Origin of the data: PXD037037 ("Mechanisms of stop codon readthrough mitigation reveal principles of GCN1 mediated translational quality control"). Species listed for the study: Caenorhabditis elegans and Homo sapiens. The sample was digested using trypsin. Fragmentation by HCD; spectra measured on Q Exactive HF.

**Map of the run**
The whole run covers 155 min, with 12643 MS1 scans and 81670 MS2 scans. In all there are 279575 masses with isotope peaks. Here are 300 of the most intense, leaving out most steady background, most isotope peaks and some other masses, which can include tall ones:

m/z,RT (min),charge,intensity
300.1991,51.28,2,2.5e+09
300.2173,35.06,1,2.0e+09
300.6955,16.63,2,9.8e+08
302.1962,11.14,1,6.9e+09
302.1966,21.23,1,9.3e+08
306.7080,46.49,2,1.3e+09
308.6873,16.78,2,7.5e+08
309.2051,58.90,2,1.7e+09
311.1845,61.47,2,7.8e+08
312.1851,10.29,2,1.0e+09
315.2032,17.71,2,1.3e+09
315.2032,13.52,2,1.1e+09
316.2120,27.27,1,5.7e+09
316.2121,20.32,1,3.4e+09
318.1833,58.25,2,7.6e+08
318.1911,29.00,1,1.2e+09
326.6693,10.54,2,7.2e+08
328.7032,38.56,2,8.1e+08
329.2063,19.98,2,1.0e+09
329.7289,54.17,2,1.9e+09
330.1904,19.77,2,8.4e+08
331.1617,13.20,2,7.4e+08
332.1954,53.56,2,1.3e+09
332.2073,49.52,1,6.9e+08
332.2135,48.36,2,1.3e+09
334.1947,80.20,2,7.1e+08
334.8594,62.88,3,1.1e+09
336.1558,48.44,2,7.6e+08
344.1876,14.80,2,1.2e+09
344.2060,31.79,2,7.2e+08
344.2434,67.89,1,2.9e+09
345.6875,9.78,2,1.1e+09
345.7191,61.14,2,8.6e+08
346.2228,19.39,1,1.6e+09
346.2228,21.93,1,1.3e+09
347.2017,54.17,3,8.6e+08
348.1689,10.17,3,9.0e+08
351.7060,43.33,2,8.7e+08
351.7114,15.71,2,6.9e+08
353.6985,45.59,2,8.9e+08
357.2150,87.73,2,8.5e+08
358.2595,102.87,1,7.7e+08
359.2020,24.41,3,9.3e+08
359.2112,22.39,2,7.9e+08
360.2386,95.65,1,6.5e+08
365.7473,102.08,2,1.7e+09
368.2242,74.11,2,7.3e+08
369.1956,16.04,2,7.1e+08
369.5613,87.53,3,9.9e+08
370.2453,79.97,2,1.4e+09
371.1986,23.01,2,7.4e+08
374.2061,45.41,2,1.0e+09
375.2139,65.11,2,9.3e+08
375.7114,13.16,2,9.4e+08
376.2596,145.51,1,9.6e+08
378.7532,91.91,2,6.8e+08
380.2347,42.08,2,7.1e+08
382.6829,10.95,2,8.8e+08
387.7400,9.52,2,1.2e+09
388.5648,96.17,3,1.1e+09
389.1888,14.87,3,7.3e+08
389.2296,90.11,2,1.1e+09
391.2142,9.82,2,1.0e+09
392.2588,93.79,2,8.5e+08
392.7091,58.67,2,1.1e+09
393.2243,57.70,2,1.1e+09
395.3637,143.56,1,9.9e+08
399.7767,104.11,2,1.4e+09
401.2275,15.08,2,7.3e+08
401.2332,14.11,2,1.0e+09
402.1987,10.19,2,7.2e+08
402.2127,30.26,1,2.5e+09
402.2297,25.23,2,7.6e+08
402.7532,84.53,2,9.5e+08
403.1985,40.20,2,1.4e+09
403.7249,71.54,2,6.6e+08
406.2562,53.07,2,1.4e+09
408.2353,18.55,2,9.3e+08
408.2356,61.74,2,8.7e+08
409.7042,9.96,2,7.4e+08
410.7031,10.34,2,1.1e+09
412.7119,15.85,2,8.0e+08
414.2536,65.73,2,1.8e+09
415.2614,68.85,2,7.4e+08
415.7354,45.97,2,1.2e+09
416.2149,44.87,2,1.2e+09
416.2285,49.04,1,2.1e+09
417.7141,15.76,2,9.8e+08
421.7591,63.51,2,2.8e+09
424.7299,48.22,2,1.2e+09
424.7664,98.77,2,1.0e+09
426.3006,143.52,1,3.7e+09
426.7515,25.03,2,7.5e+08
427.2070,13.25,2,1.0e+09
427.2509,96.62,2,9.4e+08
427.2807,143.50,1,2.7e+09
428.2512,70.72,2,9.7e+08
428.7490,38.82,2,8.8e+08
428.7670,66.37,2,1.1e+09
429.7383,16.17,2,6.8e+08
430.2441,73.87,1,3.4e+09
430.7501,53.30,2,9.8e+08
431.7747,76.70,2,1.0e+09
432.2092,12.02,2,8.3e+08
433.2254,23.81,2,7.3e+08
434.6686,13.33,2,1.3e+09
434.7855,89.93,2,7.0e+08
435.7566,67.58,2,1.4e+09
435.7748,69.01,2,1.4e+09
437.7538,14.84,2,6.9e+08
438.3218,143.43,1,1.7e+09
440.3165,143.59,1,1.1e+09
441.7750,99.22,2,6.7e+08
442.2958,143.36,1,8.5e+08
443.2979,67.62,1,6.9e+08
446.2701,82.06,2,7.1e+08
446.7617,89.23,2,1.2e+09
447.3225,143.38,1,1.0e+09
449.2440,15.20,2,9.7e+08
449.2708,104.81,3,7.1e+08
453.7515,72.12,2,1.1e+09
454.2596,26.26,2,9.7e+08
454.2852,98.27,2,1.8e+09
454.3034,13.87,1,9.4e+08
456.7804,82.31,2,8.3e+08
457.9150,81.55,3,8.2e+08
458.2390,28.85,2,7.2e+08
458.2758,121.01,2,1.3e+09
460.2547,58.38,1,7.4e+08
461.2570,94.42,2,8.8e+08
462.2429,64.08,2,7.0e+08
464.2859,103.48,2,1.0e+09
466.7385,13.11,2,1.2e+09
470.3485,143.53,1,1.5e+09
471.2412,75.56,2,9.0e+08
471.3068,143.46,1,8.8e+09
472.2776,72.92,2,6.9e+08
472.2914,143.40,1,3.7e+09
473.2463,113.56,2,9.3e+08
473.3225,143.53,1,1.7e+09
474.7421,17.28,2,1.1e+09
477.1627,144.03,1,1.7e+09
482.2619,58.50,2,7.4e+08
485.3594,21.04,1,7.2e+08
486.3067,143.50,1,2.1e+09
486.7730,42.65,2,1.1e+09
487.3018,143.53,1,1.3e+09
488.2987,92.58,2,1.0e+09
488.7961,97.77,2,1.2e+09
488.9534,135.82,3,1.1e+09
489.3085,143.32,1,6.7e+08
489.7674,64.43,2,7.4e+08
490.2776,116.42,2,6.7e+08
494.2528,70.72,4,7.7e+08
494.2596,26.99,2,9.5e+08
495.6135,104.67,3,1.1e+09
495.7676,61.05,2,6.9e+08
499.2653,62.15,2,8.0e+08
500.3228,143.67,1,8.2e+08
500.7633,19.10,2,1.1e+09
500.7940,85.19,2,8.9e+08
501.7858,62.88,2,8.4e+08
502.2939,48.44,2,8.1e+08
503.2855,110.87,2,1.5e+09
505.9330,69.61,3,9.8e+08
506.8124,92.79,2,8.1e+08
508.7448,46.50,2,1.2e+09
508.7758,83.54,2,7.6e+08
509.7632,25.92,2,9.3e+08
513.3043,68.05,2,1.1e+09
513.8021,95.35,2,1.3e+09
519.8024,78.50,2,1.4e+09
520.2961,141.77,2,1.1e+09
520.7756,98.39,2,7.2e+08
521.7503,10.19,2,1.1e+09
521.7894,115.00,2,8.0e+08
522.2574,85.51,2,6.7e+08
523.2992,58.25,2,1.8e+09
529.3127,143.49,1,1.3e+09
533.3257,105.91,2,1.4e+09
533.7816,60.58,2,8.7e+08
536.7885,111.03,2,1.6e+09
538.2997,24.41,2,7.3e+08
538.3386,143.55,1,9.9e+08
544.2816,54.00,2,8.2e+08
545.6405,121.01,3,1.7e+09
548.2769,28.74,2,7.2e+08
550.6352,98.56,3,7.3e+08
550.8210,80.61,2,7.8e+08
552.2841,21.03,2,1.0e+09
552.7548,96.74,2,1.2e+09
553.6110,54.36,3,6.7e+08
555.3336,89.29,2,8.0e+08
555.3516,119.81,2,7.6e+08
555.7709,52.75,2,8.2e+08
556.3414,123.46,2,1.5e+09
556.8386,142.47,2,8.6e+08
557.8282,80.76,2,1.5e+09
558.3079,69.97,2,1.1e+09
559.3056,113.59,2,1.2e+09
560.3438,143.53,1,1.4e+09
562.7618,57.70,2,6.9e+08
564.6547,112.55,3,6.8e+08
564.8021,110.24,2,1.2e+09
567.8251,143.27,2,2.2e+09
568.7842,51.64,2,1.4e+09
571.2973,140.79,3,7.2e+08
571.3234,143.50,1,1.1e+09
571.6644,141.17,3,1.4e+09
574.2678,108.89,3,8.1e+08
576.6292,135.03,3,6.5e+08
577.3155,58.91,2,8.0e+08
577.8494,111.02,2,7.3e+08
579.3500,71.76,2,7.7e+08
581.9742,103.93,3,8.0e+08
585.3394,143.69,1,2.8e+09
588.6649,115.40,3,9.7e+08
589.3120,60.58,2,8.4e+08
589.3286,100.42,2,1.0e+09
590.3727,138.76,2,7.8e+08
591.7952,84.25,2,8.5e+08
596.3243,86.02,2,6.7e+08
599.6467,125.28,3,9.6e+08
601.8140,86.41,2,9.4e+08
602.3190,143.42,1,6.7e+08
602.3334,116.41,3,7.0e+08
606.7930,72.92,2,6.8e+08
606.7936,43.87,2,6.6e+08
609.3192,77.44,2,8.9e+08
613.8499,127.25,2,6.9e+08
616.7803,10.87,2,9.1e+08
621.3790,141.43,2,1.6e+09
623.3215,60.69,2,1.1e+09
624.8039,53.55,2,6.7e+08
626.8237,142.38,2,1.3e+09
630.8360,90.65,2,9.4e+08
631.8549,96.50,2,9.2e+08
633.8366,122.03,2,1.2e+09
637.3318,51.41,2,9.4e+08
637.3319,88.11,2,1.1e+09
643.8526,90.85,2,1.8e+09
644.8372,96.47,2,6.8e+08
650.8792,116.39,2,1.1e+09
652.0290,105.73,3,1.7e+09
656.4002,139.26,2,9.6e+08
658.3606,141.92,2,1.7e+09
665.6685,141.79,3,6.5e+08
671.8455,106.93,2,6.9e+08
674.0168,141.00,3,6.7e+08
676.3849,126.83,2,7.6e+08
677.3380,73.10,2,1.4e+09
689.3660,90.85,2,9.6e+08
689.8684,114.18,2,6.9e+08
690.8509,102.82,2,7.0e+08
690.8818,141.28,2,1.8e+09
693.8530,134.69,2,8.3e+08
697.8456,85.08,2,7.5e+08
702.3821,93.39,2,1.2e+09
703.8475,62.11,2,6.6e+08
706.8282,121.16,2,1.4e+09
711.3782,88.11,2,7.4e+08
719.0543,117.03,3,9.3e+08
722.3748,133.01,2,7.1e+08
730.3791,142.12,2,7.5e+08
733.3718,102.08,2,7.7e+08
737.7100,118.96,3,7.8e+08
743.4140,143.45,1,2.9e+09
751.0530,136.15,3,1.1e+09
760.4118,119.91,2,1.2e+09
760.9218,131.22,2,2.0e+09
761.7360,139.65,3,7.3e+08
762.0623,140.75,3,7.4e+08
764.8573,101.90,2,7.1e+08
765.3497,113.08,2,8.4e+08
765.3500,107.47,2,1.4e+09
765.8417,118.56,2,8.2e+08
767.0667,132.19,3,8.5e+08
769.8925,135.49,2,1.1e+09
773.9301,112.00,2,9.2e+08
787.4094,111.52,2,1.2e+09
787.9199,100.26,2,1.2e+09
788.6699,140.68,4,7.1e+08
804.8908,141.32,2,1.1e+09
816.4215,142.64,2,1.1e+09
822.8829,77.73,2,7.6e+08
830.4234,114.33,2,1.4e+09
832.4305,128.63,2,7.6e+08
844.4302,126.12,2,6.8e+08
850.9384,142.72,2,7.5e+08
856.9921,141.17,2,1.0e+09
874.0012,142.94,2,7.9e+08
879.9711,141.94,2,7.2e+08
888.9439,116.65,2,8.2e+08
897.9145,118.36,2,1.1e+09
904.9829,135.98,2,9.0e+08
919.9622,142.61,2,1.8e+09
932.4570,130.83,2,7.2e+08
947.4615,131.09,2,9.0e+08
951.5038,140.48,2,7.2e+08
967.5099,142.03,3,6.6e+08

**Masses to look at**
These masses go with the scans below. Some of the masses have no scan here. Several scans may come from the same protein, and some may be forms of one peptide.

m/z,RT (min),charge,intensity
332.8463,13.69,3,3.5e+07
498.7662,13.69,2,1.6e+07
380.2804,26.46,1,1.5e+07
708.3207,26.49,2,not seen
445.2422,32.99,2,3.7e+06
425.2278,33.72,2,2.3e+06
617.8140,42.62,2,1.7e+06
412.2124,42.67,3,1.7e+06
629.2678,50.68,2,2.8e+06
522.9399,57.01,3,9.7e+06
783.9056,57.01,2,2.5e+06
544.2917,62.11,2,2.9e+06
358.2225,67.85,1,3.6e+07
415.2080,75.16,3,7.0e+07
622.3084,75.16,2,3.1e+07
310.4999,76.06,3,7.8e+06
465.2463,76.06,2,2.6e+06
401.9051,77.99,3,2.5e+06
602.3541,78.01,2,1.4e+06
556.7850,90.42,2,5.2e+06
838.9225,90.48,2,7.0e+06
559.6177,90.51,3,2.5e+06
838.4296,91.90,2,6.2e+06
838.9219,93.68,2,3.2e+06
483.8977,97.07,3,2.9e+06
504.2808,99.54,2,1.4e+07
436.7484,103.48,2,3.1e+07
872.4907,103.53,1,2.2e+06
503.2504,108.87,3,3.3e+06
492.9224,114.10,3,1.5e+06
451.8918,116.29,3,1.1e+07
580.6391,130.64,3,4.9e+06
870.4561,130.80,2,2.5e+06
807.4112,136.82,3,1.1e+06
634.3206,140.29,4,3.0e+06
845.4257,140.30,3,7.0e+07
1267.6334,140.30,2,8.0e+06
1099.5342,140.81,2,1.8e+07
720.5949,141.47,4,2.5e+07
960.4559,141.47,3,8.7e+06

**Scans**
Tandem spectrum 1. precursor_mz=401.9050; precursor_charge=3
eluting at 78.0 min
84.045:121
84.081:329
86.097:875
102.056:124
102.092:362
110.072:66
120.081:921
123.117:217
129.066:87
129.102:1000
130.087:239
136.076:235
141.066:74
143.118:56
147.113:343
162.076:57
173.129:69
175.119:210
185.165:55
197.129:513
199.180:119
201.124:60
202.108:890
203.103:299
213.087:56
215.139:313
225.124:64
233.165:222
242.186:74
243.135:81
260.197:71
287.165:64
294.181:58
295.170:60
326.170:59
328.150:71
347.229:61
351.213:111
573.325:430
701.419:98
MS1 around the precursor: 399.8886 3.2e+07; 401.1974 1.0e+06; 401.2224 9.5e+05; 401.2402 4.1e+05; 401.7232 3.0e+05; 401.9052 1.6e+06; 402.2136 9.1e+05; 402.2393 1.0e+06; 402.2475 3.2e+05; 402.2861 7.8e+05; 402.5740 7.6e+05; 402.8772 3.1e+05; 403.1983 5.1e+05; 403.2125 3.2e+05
Annotation: 147.113 [y1] | 347.229 [y3] | 573.325 [y5] | 287.165 [y5(2+)] | 701.419 [y6] | 351.213 [y6(2+)] | 243.135 [b2] | 129.102 [y1-18] | 130.087 [y1-17] | 225.124 [b2-18] | 102.056 [a1] | 215.139 [a2] | 173.129 [int. TV-28] | 201.124 [int. TV] | 242.186 [int. LK] | 328.150 [int. PET] | 84.045 [imm(E-18)] | 84.081 [imm(K-17)] | 86.097 [imm(L/I)] | 120.081 [imm(F)]
Best candidate: ELFLKPETVK [confident]

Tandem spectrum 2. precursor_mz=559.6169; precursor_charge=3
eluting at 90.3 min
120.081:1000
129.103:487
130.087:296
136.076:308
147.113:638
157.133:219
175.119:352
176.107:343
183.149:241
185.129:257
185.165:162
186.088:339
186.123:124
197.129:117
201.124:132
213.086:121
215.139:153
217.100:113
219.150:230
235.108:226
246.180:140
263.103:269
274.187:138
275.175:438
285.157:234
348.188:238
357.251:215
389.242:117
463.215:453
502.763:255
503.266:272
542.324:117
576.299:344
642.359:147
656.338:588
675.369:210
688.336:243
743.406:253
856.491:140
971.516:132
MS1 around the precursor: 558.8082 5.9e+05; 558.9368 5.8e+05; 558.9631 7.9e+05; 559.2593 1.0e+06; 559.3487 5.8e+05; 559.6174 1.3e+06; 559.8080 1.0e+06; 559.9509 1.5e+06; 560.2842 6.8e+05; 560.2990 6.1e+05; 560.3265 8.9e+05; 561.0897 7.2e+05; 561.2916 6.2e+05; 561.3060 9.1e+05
Annotation: 147.113 [y1] | 348.188 [y4] | 463.215 [y5] | 576.299 [y6] | 675.369 [y7] | 502.763 [y10(2+)] | 186.088 [b2] | 285.157 [b3] | 129.103 [y1-18] | 130.087 [y1-17] | 688.336 [y14-17(2+)] | 503.266 [y10(2+)+i]
Best candidate: ANVVSDSSEIVLN(deam)GGSK [confident]

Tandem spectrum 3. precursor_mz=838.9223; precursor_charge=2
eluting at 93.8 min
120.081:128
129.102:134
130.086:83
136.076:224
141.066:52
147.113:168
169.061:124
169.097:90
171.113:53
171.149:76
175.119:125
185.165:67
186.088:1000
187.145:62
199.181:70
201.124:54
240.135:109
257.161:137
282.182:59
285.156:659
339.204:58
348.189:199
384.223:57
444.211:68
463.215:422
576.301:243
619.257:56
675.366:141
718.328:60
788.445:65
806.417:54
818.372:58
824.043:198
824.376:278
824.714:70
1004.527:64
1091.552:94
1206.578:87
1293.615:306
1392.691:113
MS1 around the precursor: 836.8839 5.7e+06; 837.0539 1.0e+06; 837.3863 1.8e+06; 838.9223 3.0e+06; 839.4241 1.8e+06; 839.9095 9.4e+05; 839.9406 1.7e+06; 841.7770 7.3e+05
The same neutral mass as scan 2, at another charge, but 3 min later. Recurring here: scan 2's b2, b3, y1, y4, y5, y6 and y7.
Annotation: 147.113 [y1] | 348.189 [y4] | 463.215 [y5] | 576.301 [y6] | 675.366 [y7] | 788.445 [y8] | 1004.527 [y10] | 1091.552 [y11] | 1206.578 [y12] | 1293.615 [y13] | 1392.691 [y14] | 186.088 [b2] | 285.156 [b3] | 384.223 [b4] | 129.102 [y1-18] | 130.086 [y1-17] | 169.061 [b2-17] | 257.161 [a3]
Best candidate: ANVVSDSSEIVLN(deam)GGSK [confident]

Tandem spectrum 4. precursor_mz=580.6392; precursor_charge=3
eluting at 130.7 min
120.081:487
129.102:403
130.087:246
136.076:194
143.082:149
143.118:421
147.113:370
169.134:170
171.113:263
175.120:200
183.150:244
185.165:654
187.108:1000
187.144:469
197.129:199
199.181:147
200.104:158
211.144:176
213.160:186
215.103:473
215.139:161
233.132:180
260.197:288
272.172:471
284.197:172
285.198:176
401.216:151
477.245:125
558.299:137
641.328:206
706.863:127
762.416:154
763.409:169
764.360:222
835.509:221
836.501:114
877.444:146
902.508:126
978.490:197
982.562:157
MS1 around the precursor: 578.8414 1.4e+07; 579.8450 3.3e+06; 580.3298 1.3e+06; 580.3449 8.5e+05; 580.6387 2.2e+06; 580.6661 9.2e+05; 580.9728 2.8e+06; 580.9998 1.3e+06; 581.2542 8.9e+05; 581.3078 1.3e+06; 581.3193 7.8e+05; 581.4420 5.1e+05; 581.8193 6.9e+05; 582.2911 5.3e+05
Annotation: 147.113 [y1] | 260.197 [y2] | 641.328 [y5] | 143.082 [b2] | 200.104 [b3] | 129.102 [y1-18] | 130.087 [y1-17]
Best candidate: AAGIM(ox)LANDLIHEDLK [probable]

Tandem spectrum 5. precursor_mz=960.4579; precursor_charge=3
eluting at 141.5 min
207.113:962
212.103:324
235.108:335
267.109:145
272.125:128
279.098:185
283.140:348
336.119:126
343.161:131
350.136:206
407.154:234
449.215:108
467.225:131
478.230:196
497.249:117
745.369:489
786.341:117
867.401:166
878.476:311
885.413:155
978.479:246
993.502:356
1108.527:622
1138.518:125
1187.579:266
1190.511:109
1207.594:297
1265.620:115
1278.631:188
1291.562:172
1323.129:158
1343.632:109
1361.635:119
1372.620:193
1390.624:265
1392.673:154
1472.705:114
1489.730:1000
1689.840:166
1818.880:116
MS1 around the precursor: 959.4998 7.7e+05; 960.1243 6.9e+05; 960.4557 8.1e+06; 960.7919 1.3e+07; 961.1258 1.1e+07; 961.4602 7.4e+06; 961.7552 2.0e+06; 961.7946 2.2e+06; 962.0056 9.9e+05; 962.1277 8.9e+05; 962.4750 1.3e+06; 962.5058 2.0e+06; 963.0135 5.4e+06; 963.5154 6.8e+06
Annotation: 878.476 [y7] | 993.502 [y8] | 497.249 [y8(2+)] | 1108.527 [y9] | 1207.594 [y10] | 1278.631 [y11] | 1392.673 [y12] | 1489.730 [y13] | 745.369 [y13(2+)] | 1689.840 [y15] | 1818.880 [y16] | 978.479 [y17(2+)] | 1187.579 [y21(2+)] | 1265.620 [y23(2+)] | 1323.129 [y24(2+)] | 235.108 [b2] | 350.136 [b3] | 407.154 [b4] | 1190.511 [b11] | 1291.562 [b12] | 1390.624 [b13] | 1472.705 [y13-17] | 1372.620 [b13-18] | 207.113 [a2] | 212.103 [int. PN] | 267.109 [int. HE] | 272.125 [int. DGV] | 279.098 [int. YD] | 283.140 [int. PNA] | 336.119 [int. YDG] | 467.225 [int. VHET]
Best candidate: AYDGVGDFVHETVPNAVDDFVREAEK [confident]

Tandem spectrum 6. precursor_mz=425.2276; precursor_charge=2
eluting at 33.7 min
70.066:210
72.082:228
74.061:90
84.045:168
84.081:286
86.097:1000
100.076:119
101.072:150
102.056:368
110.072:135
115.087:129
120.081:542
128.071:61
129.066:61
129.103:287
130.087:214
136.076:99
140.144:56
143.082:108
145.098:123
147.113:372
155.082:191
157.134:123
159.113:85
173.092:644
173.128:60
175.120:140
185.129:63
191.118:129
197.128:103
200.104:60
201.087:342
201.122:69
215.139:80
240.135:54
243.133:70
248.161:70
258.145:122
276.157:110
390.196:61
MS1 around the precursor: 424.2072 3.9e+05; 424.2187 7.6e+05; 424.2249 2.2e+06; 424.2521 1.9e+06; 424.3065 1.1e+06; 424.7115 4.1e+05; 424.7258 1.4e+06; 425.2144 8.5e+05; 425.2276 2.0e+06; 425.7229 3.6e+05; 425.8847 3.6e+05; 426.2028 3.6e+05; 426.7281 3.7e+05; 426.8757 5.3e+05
Annotation: 147.113 [y1] | 276.157 [y2] | 390.196 [y3] | 129.103 [y1-18] | 130.087 [y1-17] | 258.145 [y2-18] | 191.118 [a2] | 84.045 [imm(E-18)] | 84.081 [imm(K-17)] | 86.097 [imm(L/I)] | 101.072 [imm(Q)] | 102.056 [imm(E)] | 120.081 [imm(F)]
Best candidate: FAQLNEK [probable]

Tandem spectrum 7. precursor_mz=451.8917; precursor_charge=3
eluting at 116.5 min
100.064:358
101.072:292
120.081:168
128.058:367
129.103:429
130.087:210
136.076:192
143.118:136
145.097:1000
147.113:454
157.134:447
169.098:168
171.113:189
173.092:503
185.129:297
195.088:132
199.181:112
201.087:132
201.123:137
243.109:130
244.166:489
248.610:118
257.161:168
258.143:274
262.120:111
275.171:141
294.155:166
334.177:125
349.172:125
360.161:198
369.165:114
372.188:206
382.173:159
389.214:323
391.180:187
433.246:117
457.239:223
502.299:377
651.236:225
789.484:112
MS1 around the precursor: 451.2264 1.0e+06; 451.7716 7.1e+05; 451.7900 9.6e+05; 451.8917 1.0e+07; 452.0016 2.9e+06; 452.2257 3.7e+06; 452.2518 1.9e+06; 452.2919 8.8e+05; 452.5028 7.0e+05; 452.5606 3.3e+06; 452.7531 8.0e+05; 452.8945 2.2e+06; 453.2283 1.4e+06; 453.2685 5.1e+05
Annotation: none
Best candidate: not identified

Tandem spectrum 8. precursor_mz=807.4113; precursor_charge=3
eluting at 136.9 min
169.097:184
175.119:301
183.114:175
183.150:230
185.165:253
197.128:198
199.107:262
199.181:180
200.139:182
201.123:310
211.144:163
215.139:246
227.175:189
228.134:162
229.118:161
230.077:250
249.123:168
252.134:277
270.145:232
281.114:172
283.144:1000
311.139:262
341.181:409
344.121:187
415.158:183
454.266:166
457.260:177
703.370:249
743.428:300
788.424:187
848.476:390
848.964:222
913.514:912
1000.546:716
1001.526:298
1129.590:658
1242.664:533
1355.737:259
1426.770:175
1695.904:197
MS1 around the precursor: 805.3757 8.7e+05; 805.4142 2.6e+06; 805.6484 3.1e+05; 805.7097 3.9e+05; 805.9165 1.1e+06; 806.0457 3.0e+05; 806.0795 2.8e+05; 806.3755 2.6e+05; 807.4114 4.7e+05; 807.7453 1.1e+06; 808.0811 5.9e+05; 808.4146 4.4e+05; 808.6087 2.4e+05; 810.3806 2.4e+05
Annotation: 703.370 [y6] | 913.514 [y8] | 457.260 [y8(2+)] | 1000.546 [y9] | 1129.590 [y10] | 1242.664 [y11] | 1355.737 [y12] | 1426.770 [y13] | 1695.904 [y16] | 848.476 [y16(2+)] | 311.139 [b2] | 283.144 [a2] | 169.097 [int. AP] | 183.150 [int. PI-28] | 199.107 [int. PT] | 199.181 [int. LL-28] | 211.144 [int. PI] | 227.175 [int. LL] | 230.077 [int. ND] | 252.134 [int. APT-18] | 270.145 [int. APT] | 341.181 [int. APTA] | 344.121 [int. NDN] | 415.158 [int. NDNA] | 454.266 [int. PTAAL]
Best candidate: YFNDNAPTAALLESPIAEEARK [probable]

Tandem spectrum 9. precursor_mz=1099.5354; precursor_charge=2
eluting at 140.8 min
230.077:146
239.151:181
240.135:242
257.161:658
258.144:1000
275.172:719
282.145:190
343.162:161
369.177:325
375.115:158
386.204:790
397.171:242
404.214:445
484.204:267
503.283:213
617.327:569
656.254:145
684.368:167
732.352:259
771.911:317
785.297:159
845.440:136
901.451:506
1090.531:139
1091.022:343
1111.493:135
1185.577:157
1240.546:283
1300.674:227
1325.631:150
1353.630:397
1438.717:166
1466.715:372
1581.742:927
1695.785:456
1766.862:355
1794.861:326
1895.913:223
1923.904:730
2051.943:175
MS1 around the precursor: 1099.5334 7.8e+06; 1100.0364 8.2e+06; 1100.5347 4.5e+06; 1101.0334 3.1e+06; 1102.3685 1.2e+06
Annotation: 275.172 [y2] | 404.214 [y3] | 503.283 [y4] | 617.327 [y5] | 732.352 [y6] | 845.440 [y7] | 771.911 [y13(2+)] | 901.451 [y16(2+)] | 282.145 [b3] | 397.171 [b4] | 484.204 [b5] | 656.254 [b7] | 785.297 [b8] | 1111.493 [b11] | 1240.546 [b12] | 1353.630 [b13] | 1466.715 [b14] | 1581.742 [b15] | 1695.785 [b16] | 1794.861 [b17] | 1923.904 [b18] | 2051.943 [b19] | 257.161 [y2-18] | 258.144 [y2-17] | 386.204 [y3-18] | 369.177 [a4] | 1325.631 [a13] | 1438.717 [a14] | 1766.862 [a17] | 1090.531 [p-18(2+)] | 1091.022 [p-17(2+)] | 230.077 [int. DN] | 343.162 [int. LDN] | 375.115 [int. DSGD]
Best candidate: (pyro)-QAVDSGDEIGRELLDNVEQK [confident]

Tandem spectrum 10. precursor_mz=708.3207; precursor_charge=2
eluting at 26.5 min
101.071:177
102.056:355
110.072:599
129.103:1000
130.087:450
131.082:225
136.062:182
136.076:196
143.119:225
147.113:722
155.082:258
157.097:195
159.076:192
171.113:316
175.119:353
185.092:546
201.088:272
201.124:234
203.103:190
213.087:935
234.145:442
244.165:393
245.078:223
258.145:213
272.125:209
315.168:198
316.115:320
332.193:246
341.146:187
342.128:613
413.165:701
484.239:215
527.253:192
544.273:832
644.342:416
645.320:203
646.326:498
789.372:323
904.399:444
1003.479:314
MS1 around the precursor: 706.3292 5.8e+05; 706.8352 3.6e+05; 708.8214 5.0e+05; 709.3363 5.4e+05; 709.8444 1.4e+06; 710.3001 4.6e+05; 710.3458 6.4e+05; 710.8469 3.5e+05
Annotation: 147.113 [y1] | 332.193 [y3] | 544.273 [y5] | 645.320 [y6] | 789.372 [y8] | 904.399 [y9] | 1003.479 [y10] | 213.087 [b2] | 342.128 [b3] | 413.165 [b4] | 129.103 [y1-18] | 130.087 [y1-17] | 315.168 [y3-17] | 527.253 [y5-17] | 185.092 [a2] | 143.119 [int. AV-28] | 171.113 [int. AV] | 201.088 [int. EA] | 245.078 [int. DE] | 272.125 [int. VDG] | 316.115 [int. DEA] | 341.146 [int. PDQ] | 101.071 [imm(Q)] | 102.056 [imm(E)]
Best candidate: PDEAVDGSTPDQGK [confident]

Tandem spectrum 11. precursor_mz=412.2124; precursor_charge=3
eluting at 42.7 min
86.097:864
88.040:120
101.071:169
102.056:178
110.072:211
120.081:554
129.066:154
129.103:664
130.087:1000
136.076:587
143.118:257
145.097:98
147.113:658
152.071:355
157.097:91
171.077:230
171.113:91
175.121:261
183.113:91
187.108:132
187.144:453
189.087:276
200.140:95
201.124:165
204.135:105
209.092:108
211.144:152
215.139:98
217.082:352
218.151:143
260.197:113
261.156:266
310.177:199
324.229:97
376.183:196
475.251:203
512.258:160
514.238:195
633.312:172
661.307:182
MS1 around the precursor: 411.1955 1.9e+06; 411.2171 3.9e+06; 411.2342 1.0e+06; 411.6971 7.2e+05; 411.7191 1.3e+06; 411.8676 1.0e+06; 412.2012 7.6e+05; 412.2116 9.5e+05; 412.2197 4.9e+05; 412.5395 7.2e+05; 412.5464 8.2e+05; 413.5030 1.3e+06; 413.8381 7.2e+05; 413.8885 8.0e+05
Annotation: 147.113 [y1] | 204.135 [y2] | 261.156 [y3] | 376.183 [y4] | 475.251 [y5] | 514.238 [b5] | 661.307 [b6] | 129.103 [y1-18] | 130.087 [y1-17] | 187.108 [y2-17] | 88.040 [a1] | 633.312 [a6] | 120.081 [imm(F)]
Best candidate: DRNAGFVVDGGK [confident]

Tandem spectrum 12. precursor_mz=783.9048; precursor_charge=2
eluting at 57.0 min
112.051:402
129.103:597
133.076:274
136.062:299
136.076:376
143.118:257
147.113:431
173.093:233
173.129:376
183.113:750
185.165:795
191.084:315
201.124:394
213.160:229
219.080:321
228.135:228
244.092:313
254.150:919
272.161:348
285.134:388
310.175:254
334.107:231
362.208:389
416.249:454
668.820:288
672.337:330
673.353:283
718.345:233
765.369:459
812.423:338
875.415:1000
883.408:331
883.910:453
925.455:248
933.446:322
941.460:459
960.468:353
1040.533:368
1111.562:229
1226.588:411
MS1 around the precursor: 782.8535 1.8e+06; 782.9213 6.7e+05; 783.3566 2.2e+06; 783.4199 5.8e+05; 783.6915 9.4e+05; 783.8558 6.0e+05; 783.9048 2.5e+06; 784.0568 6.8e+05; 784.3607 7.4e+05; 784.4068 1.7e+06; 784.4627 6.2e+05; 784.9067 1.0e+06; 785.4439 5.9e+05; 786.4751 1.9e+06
Annotation: 147.113 [y1] | 812.423 [y7] | 941.460 [y8] | 1040.533 [y9] | 1111.562 [y10] | 1226.588 [y11] | 213.160 [b2] | 129.103 [y1-18] | 668.820 [y12-18(2+)] | 718.345 [y13-18(2+)] | 185.165 [a2] | 136.076 [imm(Y)]
Best candidate: LVQDAVESASEYKK [confident]

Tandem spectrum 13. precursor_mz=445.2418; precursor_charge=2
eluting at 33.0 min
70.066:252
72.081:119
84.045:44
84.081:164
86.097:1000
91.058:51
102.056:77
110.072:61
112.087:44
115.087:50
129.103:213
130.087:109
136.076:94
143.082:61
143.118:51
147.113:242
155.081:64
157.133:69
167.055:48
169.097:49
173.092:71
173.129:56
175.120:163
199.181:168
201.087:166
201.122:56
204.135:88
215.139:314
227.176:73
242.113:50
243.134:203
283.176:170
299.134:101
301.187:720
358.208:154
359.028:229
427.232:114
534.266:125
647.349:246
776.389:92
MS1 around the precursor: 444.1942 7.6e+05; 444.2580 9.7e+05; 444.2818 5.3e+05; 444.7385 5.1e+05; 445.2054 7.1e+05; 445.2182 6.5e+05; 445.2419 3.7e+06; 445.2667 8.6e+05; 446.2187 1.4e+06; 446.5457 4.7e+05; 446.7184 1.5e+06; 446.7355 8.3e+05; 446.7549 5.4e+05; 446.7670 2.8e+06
Annotation: 175.120 [y1] | 534.266 [y5] | 647.349 [y6] | 776.389 [y7] | 243.134 [b2] | 215.139 [a2] | 84.045 [imm(E-18)] | 86.097 [imm(L/I)] | 102.056 [imm(E)] | 112.087 [imm(R-17)]
Best candidate: IELSNTGR [confident]

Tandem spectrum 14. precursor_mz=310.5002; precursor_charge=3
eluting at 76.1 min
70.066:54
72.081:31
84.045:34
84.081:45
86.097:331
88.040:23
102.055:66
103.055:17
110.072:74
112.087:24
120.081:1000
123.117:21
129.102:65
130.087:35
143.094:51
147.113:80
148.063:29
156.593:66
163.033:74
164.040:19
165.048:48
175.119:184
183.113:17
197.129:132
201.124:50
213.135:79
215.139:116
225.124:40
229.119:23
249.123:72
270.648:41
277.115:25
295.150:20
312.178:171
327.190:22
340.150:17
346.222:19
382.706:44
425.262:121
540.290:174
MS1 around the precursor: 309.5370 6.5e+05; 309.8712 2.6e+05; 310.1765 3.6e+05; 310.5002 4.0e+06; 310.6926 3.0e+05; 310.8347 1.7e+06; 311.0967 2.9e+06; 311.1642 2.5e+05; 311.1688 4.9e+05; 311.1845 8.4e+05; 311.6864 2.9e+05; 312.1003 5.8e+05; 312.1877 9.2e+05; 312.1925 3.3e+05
Annotation: 175.119 [y1] | 312.178 [y2] | 156.593 [y2(2+)] | 425.262 [y3] | 213.135 [y3(2+)] | 540.290 [y4] | 270.648 [y4(2+)] | 327.190 [y5(2+)] | 295.150 [y2-17] | 382.706 [y6-18(2+)] | 249.123 [a2] | 201.124 [int. LD-28] | 229.119 [int. LD] | 84.045 [imm(E-18)] | 86.097 [imm(L/I)] | 88.040 [imm(D)] | 102.055 [imm(E)] | 110.072 [imm(H)] | 112.087 [imm(R-17)] | 120.081 [imm(F)]
Best candidate: FELDLHR [confident]

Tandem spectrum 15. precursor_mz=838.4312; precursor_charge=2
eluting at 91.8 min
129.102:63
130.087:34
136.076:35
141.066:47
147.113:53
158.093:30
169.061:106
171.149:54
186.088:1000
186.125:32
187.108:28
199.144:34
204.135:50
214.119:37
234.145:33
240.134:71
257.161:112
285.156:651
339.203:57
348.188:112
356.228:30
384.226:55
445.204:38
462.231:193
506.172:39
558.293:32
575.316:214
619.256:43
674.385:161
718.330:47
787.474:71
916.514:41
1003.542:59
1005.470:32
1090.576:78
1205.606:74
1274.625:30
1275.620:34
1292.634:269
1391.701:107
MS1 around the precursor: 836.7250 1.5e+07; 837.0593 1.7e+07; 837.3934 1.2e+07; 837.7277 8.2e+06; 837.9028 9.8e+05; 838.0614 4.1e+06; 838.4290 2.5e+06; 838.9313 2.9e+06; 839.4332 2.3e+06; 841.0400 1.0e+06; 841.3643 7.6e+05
Against scan 2, this peptide measures about 0.98 Da lighter. The peaks in common include scan 2's b2, b3, y1 and y4. Moved by the same mass: scan 2's y5 to 462.231, y6 to 575.316, y7 to 674.385.
Annotation: 147.113 [y1] | 234.145 [y2] | 348.188 [y4] | 462.231 [y5] | 575.316 [y6] | 674.385 [y7] | 787.474 [y8] | 916.514 [y9] | 1003.542 [y10] | 1090.576 [y11] | 1205.606 [y12] | 1292.634 [y13] | 1391.701 [y14] | 186.088 [b2] | 285.156 [b3] | 384.226 [b4] | 129.102 [y1-18] | 130.087 [y1-17] | 445.204 [y5-17] | 558.293 [y6-17] | 1274.625 [y13-18] | 1275.620 [y13-17] | 169.061 [b2-17] | 158.093 [a2] | 257.161 [a3] | 356.228 [a4] | 171.149 [int. VV-28] | 186.125 [int. NV-28] | 187.108 [int. VS] | 199.144 [int. VV] | 214.119 [int. NV]
Best candidate: ANVVSDSSEIVLNGGSK [confident]

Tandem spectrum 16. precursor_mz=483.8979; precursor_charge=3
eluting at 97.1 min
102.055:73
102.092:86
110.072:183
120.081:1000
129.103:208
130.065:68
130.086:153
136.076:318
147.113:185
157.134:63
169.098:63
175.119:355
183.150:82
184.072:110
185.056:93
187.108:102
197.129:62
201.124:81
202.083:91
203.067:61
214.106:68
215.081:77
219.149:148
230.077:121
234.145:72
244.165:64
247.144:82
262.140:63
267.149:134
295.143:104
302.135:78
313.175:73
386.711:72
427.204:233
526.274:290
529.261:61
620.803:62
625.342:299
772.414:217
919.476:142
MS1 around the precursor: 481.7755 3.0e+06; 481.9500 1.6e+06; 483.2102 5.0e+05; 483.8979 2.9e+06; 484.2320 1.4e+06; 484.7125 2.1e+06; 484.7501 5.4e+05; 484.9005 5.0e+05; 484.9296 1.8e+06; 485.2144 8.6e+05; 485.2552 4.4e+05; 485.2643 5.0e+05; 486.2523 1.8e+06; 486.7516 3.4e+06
Annotation: 175.119 [y1] | 427.204 [y3] | 214.106 [y3(2+)] | 526.274 [y4] | 625.342 [y5] | 313.175 [y5(2+)] | 772.414 [y6] | 386.711 [y6(2+)] | 919.476 [y7] | 230.077 [b2] | 202.083 [a2] | 185.056 [int. DS-18] | 203.067 [int. DS] | 219.149 [int. VF-28] | 247.144 [int. VF] | 267.149 [int. FF-28] | 295.143 [int. FF] | 302.135 [int. SDV] | 110.072 [imm(H)] | 120.081 [imm(F)]
Best candidate: NDSDVFFVVHDR [confident]

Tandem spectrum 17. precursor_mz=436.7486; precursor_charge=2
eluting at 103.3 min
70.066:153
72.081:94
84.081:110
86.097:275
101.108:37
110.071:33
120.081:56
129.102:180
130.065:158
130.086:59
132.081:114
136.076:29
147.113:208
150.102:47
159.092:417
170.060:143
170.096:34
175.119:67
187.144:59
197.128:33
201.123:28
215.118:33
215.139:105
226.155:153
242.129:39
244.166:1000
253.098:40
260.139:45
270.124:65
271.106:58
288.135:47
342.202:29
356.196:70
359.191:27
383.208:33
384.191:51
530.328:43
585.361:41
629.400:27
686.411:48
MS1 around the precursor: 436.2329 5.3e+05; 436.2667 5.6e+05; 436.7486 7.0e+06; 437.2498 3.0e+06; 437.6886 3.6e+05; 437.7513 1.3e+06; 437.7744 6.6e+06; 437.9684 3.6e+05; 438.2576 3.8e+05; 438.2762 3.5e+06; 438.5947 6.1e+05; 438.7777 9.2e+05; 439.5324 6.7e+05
Annotation: 147.113 [y1] | 244.166 [y2] | 359.191 [y3] | 215.139 [b2] | 129.102 [y1-18] | 130.086 [y1-17] | 226.155 [y2-18] | 197.128 [b2-18] | 383.208 [b3-18] | 187.144 [a2] | 70.066 [imm(P)] | 84.081 [imm(K-17)] | 86.097 [imm(L/I)] | 101.108 [imm(K)] | 159.092 [imm(W)]
Best candidate: TIWIDPK [probable]

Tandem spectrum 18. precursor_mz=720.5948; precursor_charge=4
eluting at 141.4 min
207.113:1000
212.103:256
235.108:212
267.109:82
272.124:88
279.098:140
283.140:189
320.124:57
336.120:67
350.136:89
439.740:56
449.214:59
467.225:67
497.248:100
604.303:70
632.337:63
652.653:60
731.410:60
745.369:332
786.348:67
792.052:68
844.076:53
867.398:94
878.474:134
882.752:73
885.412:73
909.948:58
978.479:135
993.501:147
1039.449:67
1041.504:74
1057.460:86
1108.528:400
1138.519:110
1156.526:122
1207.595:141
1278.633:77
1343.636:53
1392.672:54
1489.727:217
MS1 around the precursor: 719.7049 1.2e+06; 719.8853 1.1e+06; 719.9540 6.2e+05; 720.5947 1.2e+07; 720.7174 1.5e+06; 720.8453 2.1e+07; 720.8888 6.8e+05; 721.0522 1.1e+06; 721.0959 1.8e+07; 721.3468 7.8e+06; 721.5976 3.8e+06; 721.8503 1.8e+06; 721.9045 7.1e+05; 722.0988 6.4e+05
Same neutral mass as scan 5, at another charge and at about the same time. The peaks in common include that scan's y8, y9, y10, y11, y12, y13, y13(2+) and y17(2+).
Annotation: 632.337 [y5] | 731.410 [y6] | 878.474 [y7] | 439.740 [y7(2+)] | 993.501 [y8] | 1108.528 [y9] | 1207.595 [y10] | 604.303 [y10(2+)] | 1278.633 [y11] | 1392.672 [y12] | 1489.727 [y13] | 745.369 [y13(2+)] | 909.948 [y16(2+)] | 978.479 [y17(2+)] | 652.653 [y17(3+)] | 792.052 [y21(3+)] | 844.076 [y23(3+)] | 235.108 [b2] | 350.136 [b3] | 207.113 [a2] | 212.103 [int. PN] | 267.109 [int. HE] | 272.124 [int. DGV] | 279.098 [int. YD] | 283.140 [int. PNA] | 320.124 [int. GDF] | 336.120 [int. YDG] | 467.225 [int. VHET]
Best candidate: AYDGVGDFVHETVPNAVDDFVREAEK [confident]

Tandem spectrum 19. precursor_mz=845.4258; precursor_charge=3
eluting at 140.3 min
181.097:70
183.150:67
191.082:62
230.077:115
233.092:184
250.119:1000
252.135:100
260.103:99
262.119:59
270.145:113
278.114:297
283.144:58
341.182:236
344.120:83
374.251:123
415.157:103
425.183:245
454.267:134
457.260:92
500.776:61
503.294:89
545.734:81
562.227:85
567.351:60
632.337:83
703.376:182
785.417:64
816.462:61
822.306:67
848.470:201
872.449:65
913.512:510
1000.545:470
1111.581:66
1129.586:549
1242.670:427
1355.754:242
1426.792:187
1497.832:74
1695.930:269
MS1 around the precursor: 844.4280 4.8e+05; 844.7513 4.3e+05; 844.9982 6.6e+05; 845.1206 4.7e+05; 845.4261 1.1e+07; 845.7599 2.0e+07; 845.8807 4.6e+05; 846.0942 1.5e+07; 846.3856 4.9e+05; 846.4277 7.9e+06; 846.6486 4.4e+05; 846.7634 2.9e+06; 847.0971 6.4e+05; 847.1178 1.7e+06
Compared with scan 8, the neutral mass is about 114.04 Da heavier. Recurring here: scan 8's y8(2+), y9, y10, y11, y12, y13, y16 and y16(2+). Moved by the same mass: that scan's b2 to 425.183 (b3 here).
Annotation: 374.251 [y3] | 503.294 [y4] | 632.337 [y5] | 703.376 [y6] | 816.462 [y7] | 913.512 [y8] | 457.260 [y8(2+)] | 1000.545 [y9] | 500.776 [y9(2+)] | 1129.586 [y10] | 1242.670 [y11] | 1355.754 [y12] | 1426.792 [y13] | 1497.832 [y14] | 1695.930 [y16] | 848.470 [y16(2+)] | 278.114 [b2] | 425.183 [b3] | 1111.581 [y10-18] | 260.103 [b2-18] | 822.306 [b7-17] | 250.119 [a2] | 230.077 [int. ND] | 252.135 [int. APT-18] | 262.119 [int. FN] | 270.145 [int. APT] | 341.182 [int. APTA] | 344.120 [int. NDN] | 415.157 [int. NDNA] | 454.267 [int. PTAAL] | 567.351 [int. PTAALL]
Best candidate: NYFNDNAPTAALLESPIAEEARK [confident]

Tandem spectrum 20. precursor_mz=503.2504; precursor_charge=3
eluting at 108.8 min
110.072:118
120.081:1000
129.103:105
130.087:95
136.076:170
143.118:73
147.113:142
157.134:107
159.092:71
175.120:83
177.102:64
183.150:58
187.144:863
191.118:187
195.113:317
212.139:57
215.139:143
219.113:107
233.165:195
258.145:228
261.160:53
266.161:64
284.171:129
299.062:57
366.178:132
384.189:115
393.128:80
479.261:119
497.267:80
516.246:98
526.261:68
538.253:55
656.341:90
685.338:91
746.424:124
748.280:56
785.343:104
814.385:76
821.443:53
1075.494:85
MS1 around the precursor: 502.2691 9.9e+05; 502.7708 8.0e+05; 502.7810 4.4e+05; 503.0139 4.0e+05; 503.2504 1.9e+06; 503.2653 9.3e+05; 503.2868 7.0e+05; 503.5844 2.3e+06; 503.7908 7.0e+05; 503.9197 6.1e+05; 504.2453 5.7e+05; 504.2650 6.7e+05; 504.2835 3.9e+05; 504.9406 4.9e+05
Annotation: 147.113 [y1] | 284.171 [y2] | 685.338 [y5] | 814.385 [y6] | 1075.494 [y9] | 538.253 [y9(2+)] | 215.139 [b2] | 129.103 [y1-18] | 130.087 [y1-17] | 266.161 [y2-18] | 187.144 [a2] | 191.118 [int. FA-28] | 219.113 [int. FA] | 233.165 [int. LF-28] | 261.160 [int. LF] | 110.072 [imm(H)] | 120.081 [imm(F)] | 159.092 [imm(W)]
Best candidate: TLFAGGFESWQHK [confident]

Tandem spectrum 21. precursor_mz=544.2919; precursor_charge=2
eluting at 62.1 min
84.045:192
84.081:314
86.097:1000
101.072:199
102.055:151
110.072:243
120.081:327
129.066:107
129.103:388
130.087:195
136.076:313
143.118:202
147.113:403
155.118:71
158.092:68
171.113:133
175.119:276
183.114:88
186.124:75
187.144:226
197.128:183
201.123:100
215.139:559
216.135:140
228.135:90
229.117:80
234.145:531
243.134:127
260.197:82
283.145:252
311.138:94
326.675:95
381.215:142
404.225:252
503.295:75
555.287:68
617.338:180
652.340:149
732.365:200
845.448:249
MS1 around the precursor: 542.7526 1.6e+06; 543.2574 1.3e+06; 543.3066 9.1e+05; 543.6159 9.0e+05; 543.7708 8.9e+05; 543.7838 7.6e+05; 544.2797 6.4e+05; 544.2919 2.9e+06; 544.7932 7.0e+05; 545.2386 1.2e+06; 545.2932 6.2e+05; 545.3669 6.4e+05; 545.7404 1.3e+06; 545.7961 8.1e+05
Annotation: 175.119 [y1] | 404.225 [y4] | 503.295 [y5] | 617.338 [y6] | 732.365 [y7] | 845.448 [y8] | 243.134 [b2] | 158.092 [y1-17] | 102.055 [a1] | 215.139 [a2] | 84.045 [imm(E-18)] | 86.097 [imm(L/I)]
Best candidate: EILDNVGTAR [confident]

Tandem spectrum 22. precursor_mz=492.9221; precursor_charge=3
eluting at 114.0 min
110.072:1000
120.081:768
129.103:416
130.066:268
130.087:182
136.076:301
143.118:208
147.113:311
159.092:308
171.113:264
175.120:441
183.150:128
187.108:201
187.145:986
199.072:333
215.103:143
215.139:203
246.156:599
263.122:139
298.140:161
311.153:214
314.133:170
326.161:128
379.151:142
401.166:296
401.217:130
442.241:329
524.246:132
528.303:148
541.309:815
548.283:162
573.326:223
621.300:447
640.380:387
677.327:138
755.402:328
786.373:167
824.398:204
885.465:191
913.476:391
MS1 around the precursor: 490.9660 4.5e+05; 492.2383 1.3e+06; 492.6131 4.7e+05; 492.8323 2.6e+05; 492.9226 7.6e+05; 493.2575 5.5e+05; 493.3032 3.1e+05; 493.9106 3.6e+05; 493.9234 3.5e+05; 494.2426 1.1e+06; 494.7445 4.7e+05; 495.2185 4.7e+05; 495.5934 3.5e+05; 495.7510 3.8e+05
Annotation: 175.120 [y1] | 246.156 [y2] | 524.246 [y4] | 621.300 [y5] | 311.153 [y5(2+)] | 528.303 [b4] | 136.076 [imm(Y)] | 159.092 [imm(W)]
Best candidate: K(cm)DLLWAAPYDAR [unlikely]

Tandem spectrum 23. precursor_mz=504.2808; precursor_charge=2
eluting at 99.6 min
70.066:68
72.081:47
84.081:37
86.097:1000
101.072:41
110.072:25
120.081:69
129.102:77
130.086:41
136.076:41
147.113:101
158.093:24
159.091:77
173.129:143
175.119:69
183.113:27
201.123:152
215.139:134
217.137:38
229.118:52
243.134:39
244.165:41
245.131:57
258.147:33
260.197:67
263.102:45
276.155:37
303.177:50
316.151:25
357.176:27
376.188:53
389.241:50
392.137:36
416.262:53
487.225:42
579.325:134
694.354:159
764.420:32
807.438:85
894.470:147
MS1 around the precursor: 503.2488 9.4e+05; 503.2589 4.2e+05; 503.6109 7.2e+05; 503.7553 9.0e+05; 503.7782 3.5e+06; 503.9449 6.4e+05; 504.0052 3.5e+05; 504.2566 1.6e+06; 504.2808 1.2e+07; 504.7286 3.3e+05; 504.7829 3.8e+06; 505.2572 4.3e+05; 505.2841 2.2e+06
Annotation: 147.113 [y1] | 276.155 [y2] | 389.241 [y3] | 764.420 [y6] | 243.134 [b2] | 129.102 [y1-18] | 130.086 [y1-17] | 258.147 [y2-18] | 215.139 [a2] | 263.102 [int. DF] | 376.188 [int. DFI] | 84.081 [imm(K-17)] | 86.097 [imm(L/I)] | 120.081 [imm(F)]
Best candidate: IEDFILEK picked at isotope +1 [possible]

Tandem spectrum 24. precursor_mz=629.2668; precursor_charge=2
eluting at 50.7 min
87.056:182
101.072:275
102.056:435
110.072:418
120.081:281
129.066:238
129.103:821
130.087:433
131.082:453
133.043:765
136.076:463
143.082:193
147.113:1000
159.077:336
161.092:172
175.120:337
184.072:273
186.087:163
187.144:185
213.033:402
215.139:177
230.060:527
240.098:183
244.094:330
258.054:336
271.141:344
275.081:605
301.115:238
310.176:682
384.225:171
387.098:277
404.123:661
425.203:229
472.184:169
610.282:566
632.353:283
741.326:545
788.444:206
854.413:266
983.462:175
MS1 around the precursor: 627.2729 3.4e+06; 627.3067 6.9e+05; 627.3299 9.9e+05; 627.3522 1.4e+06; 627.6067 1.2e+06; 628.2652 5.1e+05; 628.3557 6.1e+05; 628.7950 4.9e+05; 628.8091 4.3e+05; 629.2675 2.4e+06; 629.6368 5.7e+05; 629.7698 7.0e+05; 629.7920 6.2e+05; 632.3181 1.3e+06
Annotation: 147.113 [y1] | 310.176 [y2] | 425.203 [y3] | 610.282 [y5] | 741.326 [y6] | 854.413 [y7] | 275.081 [b2] | 404.123 [b3] | 129.103 [y1-18] | 130.087 [y1-17] | 258.054 [b2-17] | 387.098 [b3-17] | 133.043 [a1] | 186.087 [int. GQ] | 244.094 [int. NE] | 301.115 [int. GQD] | 87.056 [imm(N)] | 101.072 [imm(Q)] | 102.056 [imm(E)] | 136.076 [imm(Y)]
Best candidate: C(cam)NELMGQDYK [confident]

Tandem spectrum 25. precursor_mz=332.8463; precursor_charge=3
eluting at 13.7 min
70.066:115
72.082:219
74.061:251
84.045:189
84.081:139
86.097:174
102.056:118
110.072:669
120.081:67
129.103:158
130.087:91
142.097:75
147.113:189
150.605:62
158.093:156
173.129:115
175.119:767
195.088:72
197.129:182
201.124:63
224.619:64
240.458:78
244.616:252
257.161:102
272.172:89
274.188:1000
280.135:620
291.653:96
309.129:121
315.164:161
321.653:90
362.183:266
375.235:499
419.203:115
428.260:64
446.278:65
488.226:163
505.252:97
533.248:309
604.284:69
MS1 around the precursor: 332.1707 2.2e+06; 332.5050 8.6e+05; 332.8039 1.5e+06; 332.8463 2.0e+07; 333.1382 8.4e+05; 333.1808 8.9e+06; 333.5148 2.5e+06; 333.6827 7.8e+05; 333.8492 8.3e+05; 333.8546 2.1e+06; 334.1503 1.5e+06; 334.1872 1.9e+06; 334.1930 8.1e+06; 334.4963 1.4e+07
Annotation: 175.119 [y1] | 274.188 [y2] | 375.235 [y3] | 446.278 [y4] | 158.093 [y1-17] | 257.161 [y2-17] | 428.260 [y4-18] | 362.183 [b3-18] | 419.203 [b4-18] | 533.248 [b5-18] | 604.284 [b6-18] | 102.056 [a1] | 173.129 [int. TV-28] | 195.088 [int. HG] | 201.124 [int. TV] | 309.129 [int. HGN] | 72.082 [imm(V)] | 74.061 [imm(T)] | 84.045 [imm(E-18)] | 86.097 [imm(L/I)] | 110.072 [imm(H)]
Best candidate: ELHGNATVR [confident]

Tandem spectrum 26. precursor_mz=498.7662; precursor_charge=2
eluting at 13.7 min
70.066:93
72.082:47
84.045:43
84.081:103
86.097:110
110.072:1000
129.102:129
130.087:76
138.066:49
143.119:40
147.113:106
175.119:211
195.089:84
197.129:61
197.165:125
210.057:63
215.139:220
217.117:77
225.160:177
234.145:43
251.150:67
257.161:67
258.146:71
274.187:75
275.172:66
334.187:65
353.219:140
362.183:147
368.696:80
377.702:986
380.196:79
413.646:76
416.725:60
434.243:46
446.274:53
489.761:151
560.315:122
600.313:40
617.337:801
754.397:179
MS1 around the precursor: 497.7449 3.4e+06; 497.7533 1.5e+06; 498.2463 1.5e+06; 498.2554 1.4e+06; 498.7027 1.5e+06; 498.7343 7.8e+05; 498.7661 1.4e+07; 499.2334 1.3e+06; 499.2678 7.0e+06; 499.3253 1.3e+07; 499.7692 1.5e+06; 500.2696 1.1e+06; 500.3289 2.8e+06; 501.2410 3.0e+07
Same neutral mass as scan 25, at another charge and at about the same time. Shared peaks include scan 25's y1, y2 and y4.
Annotation: 175.119 [y1] | 274.187 [y2] | 446.274 [y4] | 560.315 [y5] | 617.337 [y6] | 754.397 [y7] | 377.702 [y7(2+)] | 434.243 [y8(2+)] | 380.196 [b3] | 257.161 [y2-17] | 600.313 [y6-17] | 368.696 [y7-18(2+)] | 362.183 [b3-18] | 215.139 [a2] | 489.761 [p-18(2+)] | 195.089 [int. HG] | 251.150 [int. LH] | 72.082 [imm(V)] | 84.045 [imm(E-18)] | 86.097 [imm(L/I)] | 110.072 [imm(H)]
Best candidate: ELHGNATVR [confident]

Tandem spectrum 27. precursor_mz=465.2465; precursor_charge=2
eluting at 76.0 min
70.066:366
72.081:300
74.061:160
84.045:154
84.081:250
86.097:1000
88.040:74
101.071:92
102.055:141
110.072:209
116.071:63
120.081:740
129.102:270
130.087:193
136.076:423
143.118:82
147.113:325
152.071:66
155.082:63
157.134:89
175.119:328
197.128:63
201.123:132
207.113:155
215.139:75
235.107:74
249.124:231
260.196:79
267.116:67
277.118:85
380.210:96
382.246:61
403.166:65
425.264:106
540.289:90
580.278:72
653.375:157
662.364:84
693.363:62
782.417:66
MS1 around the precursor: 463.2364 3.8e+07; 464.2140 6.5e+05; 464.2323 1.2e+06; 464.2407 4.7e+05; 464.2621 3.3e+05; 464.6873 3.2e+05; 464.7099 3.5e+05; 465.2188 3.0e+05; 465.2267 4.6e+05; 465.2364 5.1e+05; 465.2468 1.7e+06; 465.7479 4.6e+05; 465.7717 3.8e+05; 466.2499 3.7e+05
The same neutral mass as scan 14, in a different charge state and at about the same time. Shared peaks include that scan's y1, y3 and y4.
Annotation: 175.119 [y1] | 425.264 [y3] | 540.289 [y4] | 653.375 [y5] | 782.417 [y6] | 277.118 [b2] | 249.124 [a2] | 84.045 [imm(E-18)] | 86.097 [imm(L/I)] | 88.040 [imm(D)] | 102.055 [imm(E)] | 110.072 [imm(H)] | 120.081 [imm(F)]
Best candidate: FELDLHR [confident]

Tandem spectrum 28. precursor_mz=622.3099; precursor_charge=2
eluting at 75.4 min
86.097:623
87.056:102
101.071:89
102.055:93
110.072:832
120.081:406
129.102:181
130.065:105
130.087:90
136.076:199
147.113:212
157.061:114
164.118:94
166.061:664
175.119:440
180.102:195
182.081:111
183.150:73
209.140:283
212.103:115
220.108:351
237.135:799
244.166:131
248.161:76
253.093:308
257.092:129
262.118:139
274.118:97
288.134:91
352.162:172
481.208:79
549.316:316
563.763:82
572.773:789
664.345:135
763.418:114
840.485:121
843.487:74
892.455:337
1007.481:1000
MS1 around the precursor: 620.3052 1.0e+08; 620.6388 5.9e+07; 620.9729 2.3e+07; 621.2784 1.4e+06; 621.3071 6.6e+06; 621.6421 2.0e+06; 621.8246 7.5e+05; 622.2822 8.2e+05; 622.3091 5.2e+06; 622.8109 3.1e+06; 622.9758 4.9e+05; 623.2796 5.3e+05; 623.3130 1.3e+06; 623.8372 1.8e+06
Annotation: 175.119 [y1] | 549.316 [y4] | 664.345 [y5] | 763.418 [y6] | 892.455 [y7] | 1007.481 [y8] | 572.773 [y9(2+)] | 237.135 [b2] | 352.162 [b3] | 481.208 [b4] | 563.763 [y9-18(2+)] | 209.140 [a2] | 253.093 [int. HD] | 262.118 [int. NF] | 86.097 [imm(L/I)] | 87.056 [imm(N)] | 102.055 [imm(E)] | 110.072 [imm(H)] | 120.081 [imm(F)]
Best candidate: VHDEVDNFLR [confident]

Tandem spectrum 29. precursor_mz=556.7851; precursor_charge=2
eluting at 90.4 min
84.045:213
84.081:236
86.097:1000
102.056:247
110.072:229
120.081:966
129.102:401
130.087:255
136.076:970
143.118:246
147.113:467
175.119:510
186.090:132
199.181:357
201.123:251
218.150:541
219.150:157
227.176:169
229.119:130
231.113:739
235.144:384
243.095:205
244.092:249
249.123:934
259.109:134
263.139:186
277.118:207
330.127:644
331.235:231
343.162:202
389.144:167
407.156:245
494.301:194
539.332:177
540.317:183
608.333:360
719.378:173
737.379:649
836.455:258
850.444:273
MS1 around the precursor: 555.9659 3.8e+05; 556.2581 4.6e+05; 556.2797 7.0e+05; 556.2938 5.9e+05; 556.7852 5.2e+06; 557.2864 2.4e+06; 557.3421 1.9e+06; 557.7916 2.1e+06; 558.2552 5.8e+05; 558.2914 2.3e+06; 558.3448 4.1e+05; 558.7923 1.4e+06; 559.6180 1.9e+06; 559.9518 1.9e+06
Annotation: 147.113 [y1] | 218.150 [y2] | 331.235 [y3] | 494.301 [y4] | 608.333 [y5] | 737.379 [y6] | 836.455 [y7] | 277.118 [b2] | 129.102 [y1-18] | 130.087 [y1-17] | 201.123 [y2-17] | 719.378 [y6-18] | 259.109 [b2-18] | 102.056 [a1] | 249.123 [a2] | 229.119 [int. VE] | 244.092 [int. EN] | 343.162 [int. VEN] | 389.144 [int. ENY-18] | 407.156 [int. ENY] | 84.045 [imm(E-18)] | 84.081 [imm(K-17)] | 86.097 [imm(L/I)] | 120.081 [imm(F)] | 136.076 [imm(Y)]
Best candidate: EFVENYLAK [confident]

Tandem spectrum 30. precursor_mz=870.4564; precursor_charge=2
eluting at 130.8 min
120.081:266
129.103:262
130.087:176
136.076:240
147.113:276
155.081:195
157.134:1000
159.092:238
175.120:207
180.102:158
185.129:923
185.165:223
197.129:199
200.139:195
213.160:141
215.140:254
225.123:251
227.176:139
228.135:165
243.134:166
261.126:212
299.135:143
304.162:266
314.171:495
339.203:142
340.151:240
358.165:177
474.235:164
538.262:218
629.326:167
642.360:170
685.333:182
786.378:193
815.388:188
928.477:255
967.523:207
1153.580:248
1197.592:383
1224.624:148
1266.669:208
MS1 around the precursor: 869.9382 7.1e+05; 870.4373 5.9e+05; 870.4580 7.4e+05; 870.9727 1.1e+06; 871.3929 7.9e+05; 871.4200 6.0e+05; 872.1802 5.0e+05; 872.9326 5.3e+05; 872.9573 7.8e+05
Annotation: 147.113 [y1] | 129.103 [y1-18] | 130.087 [y1-17]
Best candidate: AAGIM(ox)LANDLIHEDLK [possible]; RAGGGGGLGAGSPALSGGQGR [unlikely]
Looks chimeric with: AIELDPSNITFYNNK (2+, m/z 869.94): 185.129 [b2] | 314.171 [b3] | 538.262 [y4] | 685.333 [y5] | 786.378 [y6] | 1197.592 [y10]

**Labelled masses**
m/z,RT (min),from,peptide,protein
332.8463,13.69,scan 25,ELHGNATVR,vha-5
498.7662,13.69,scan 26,ELHGNATVR,vha-5
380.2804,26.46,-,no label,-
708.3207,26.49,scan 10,PDEAVDGSTPDQGK,znf-598
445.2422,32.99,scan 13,IELSNTGR,cah-5
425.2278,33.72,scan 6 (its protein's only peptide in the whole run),FAQLNEK,cyp-29a3 (rests on one peptide)
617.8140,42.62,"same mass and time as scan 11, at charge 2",DRNAGFVVDGGK,vha-5
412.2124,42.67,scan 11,DRNAGFVVDGGK,vha-5
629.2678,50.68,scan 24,C(cam)NELMGQDYK,cox-6b
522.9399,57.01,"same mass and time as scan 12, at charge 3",LVQDAVESASEYKK,ret-1
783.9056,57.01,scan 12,LVQDAVESASEYKK,ret-1
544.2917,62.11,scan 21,EILDNVGTAR,a variant or close relative of cyp-14a5
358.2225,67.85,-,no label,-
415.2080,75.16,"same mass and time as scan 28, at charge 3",VHDEVDNFLR,ret-1
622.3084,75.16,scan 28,VHDEVDNFLR,ret-1
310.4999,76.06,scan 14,FELDLHR,znf-598
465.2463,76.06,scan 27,FELDLHR,znf-598
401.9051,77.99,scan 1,ELFLKPETVK,npp-3
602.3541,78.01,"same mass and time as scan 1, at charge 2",ELFLKPETVK,npp-3
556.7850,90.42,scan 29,EFVENYLAK,tost-1
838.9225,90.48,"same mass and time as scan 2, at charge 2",ANVVSDSSEIVLN(deam)GGSK,vha-5
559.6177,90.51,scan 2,ANVVSDSSEIVLN(deam)GGSK,vha-5
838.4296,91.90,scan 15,ANVVSDSSEIVLNGGSK,vha-5
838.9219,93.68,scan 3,ANVVSDSSEIVLN(deam)GGSK,vha-5
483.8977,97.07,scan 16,NDSDVFFVVHDR,tost-1
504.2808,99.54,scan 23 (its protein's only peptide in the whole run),IEDFILEK picked at isotope +1 (uncertain),"Nucleolar protein 9 (Q23591), if the peptide is right (rests on one peptide)"
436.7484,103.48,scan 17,TIWIDPK,ret-1
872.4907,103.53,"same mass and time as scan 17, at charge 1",TIWIDPK,ret-1
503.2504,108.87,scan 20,TLFAGGFESWQHK,cah-5
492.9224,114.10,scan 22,K(cm)DLLWAAPYDAR (only a guess),"cox-6b, if the peptide is right"
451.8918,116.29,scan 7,no label,-
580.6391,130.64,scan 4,AAGIM(ox)LANDLIHEDLK,npp-3
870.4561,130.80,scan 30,AAGIM(ox)LANDLIHEDLK (uncertain),"npp-3, if the peptide is right"
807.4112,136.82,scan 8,YFNDNAPTAALLESPIAEEARK,ret-1
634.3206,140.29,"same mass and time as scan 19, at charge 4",NYFNDNAPTAALLESPIAEEARK,ret-1
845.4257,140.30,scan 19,NYFNDNAPTAALLESPIAEEARK,ret-1
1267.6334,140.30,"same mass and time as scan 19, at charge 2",NYFNDNAPTAALLESPIAEEARK,ret-1
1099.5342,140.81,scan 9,(pyro)-QAVDSGDEIGRELLDNVEQK,ret-1
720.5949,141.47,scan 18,AYDGVGDFVHETVPNAVDDFVREAEK,ret-1
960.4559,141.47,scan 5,AYDGVGDFVHETVPNAVDDFVREAEK,ret-1

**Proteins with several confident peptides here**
- Scans 1 and 4: 2 peptides of Nuclear Pore complex Protein (npp-3, Q21436). These scans cover residues 1446-1461 and 1560-1569 of its 1696 residues. Scan 30 may belong here too.
- Scans 2, 3, 11, 15, 25 and 26: 3 peptides of V-type proton ATPase 116 kDa subunit a 2 (vha-5, G5EEK9). These scans cover residues 637-648 and 704-729 of its 873 residues.
- Scans 5, 8, 9, 12, 17, 18, 19 and 28: 7 peptides of Reticulon-like protein (ret-1, G5EDI2). These scans cover residues 26-32, 2817-2873, 2888-2913 and 2940-2949 of its 3303 residues.
- Scans 10, 14 and 27: 2 peptides of RING-type E3 ubiquitin transferase (znf-598, A0A5K1ICF1). These scans cover residues 2-15 and 328-334 of its 927 residues.
- Scans 13 and 20: 2 peptides of Putative carbonic anhydrase 5 (cah-5, Q10462). These scans cover residues 78-98 of its 310 residues.
- Scans 16 and 29: 2 peptides of Protein tost-1 (tost-1, Q18490). These scans cover residues 62-73 and 80-88 of its 142 residues.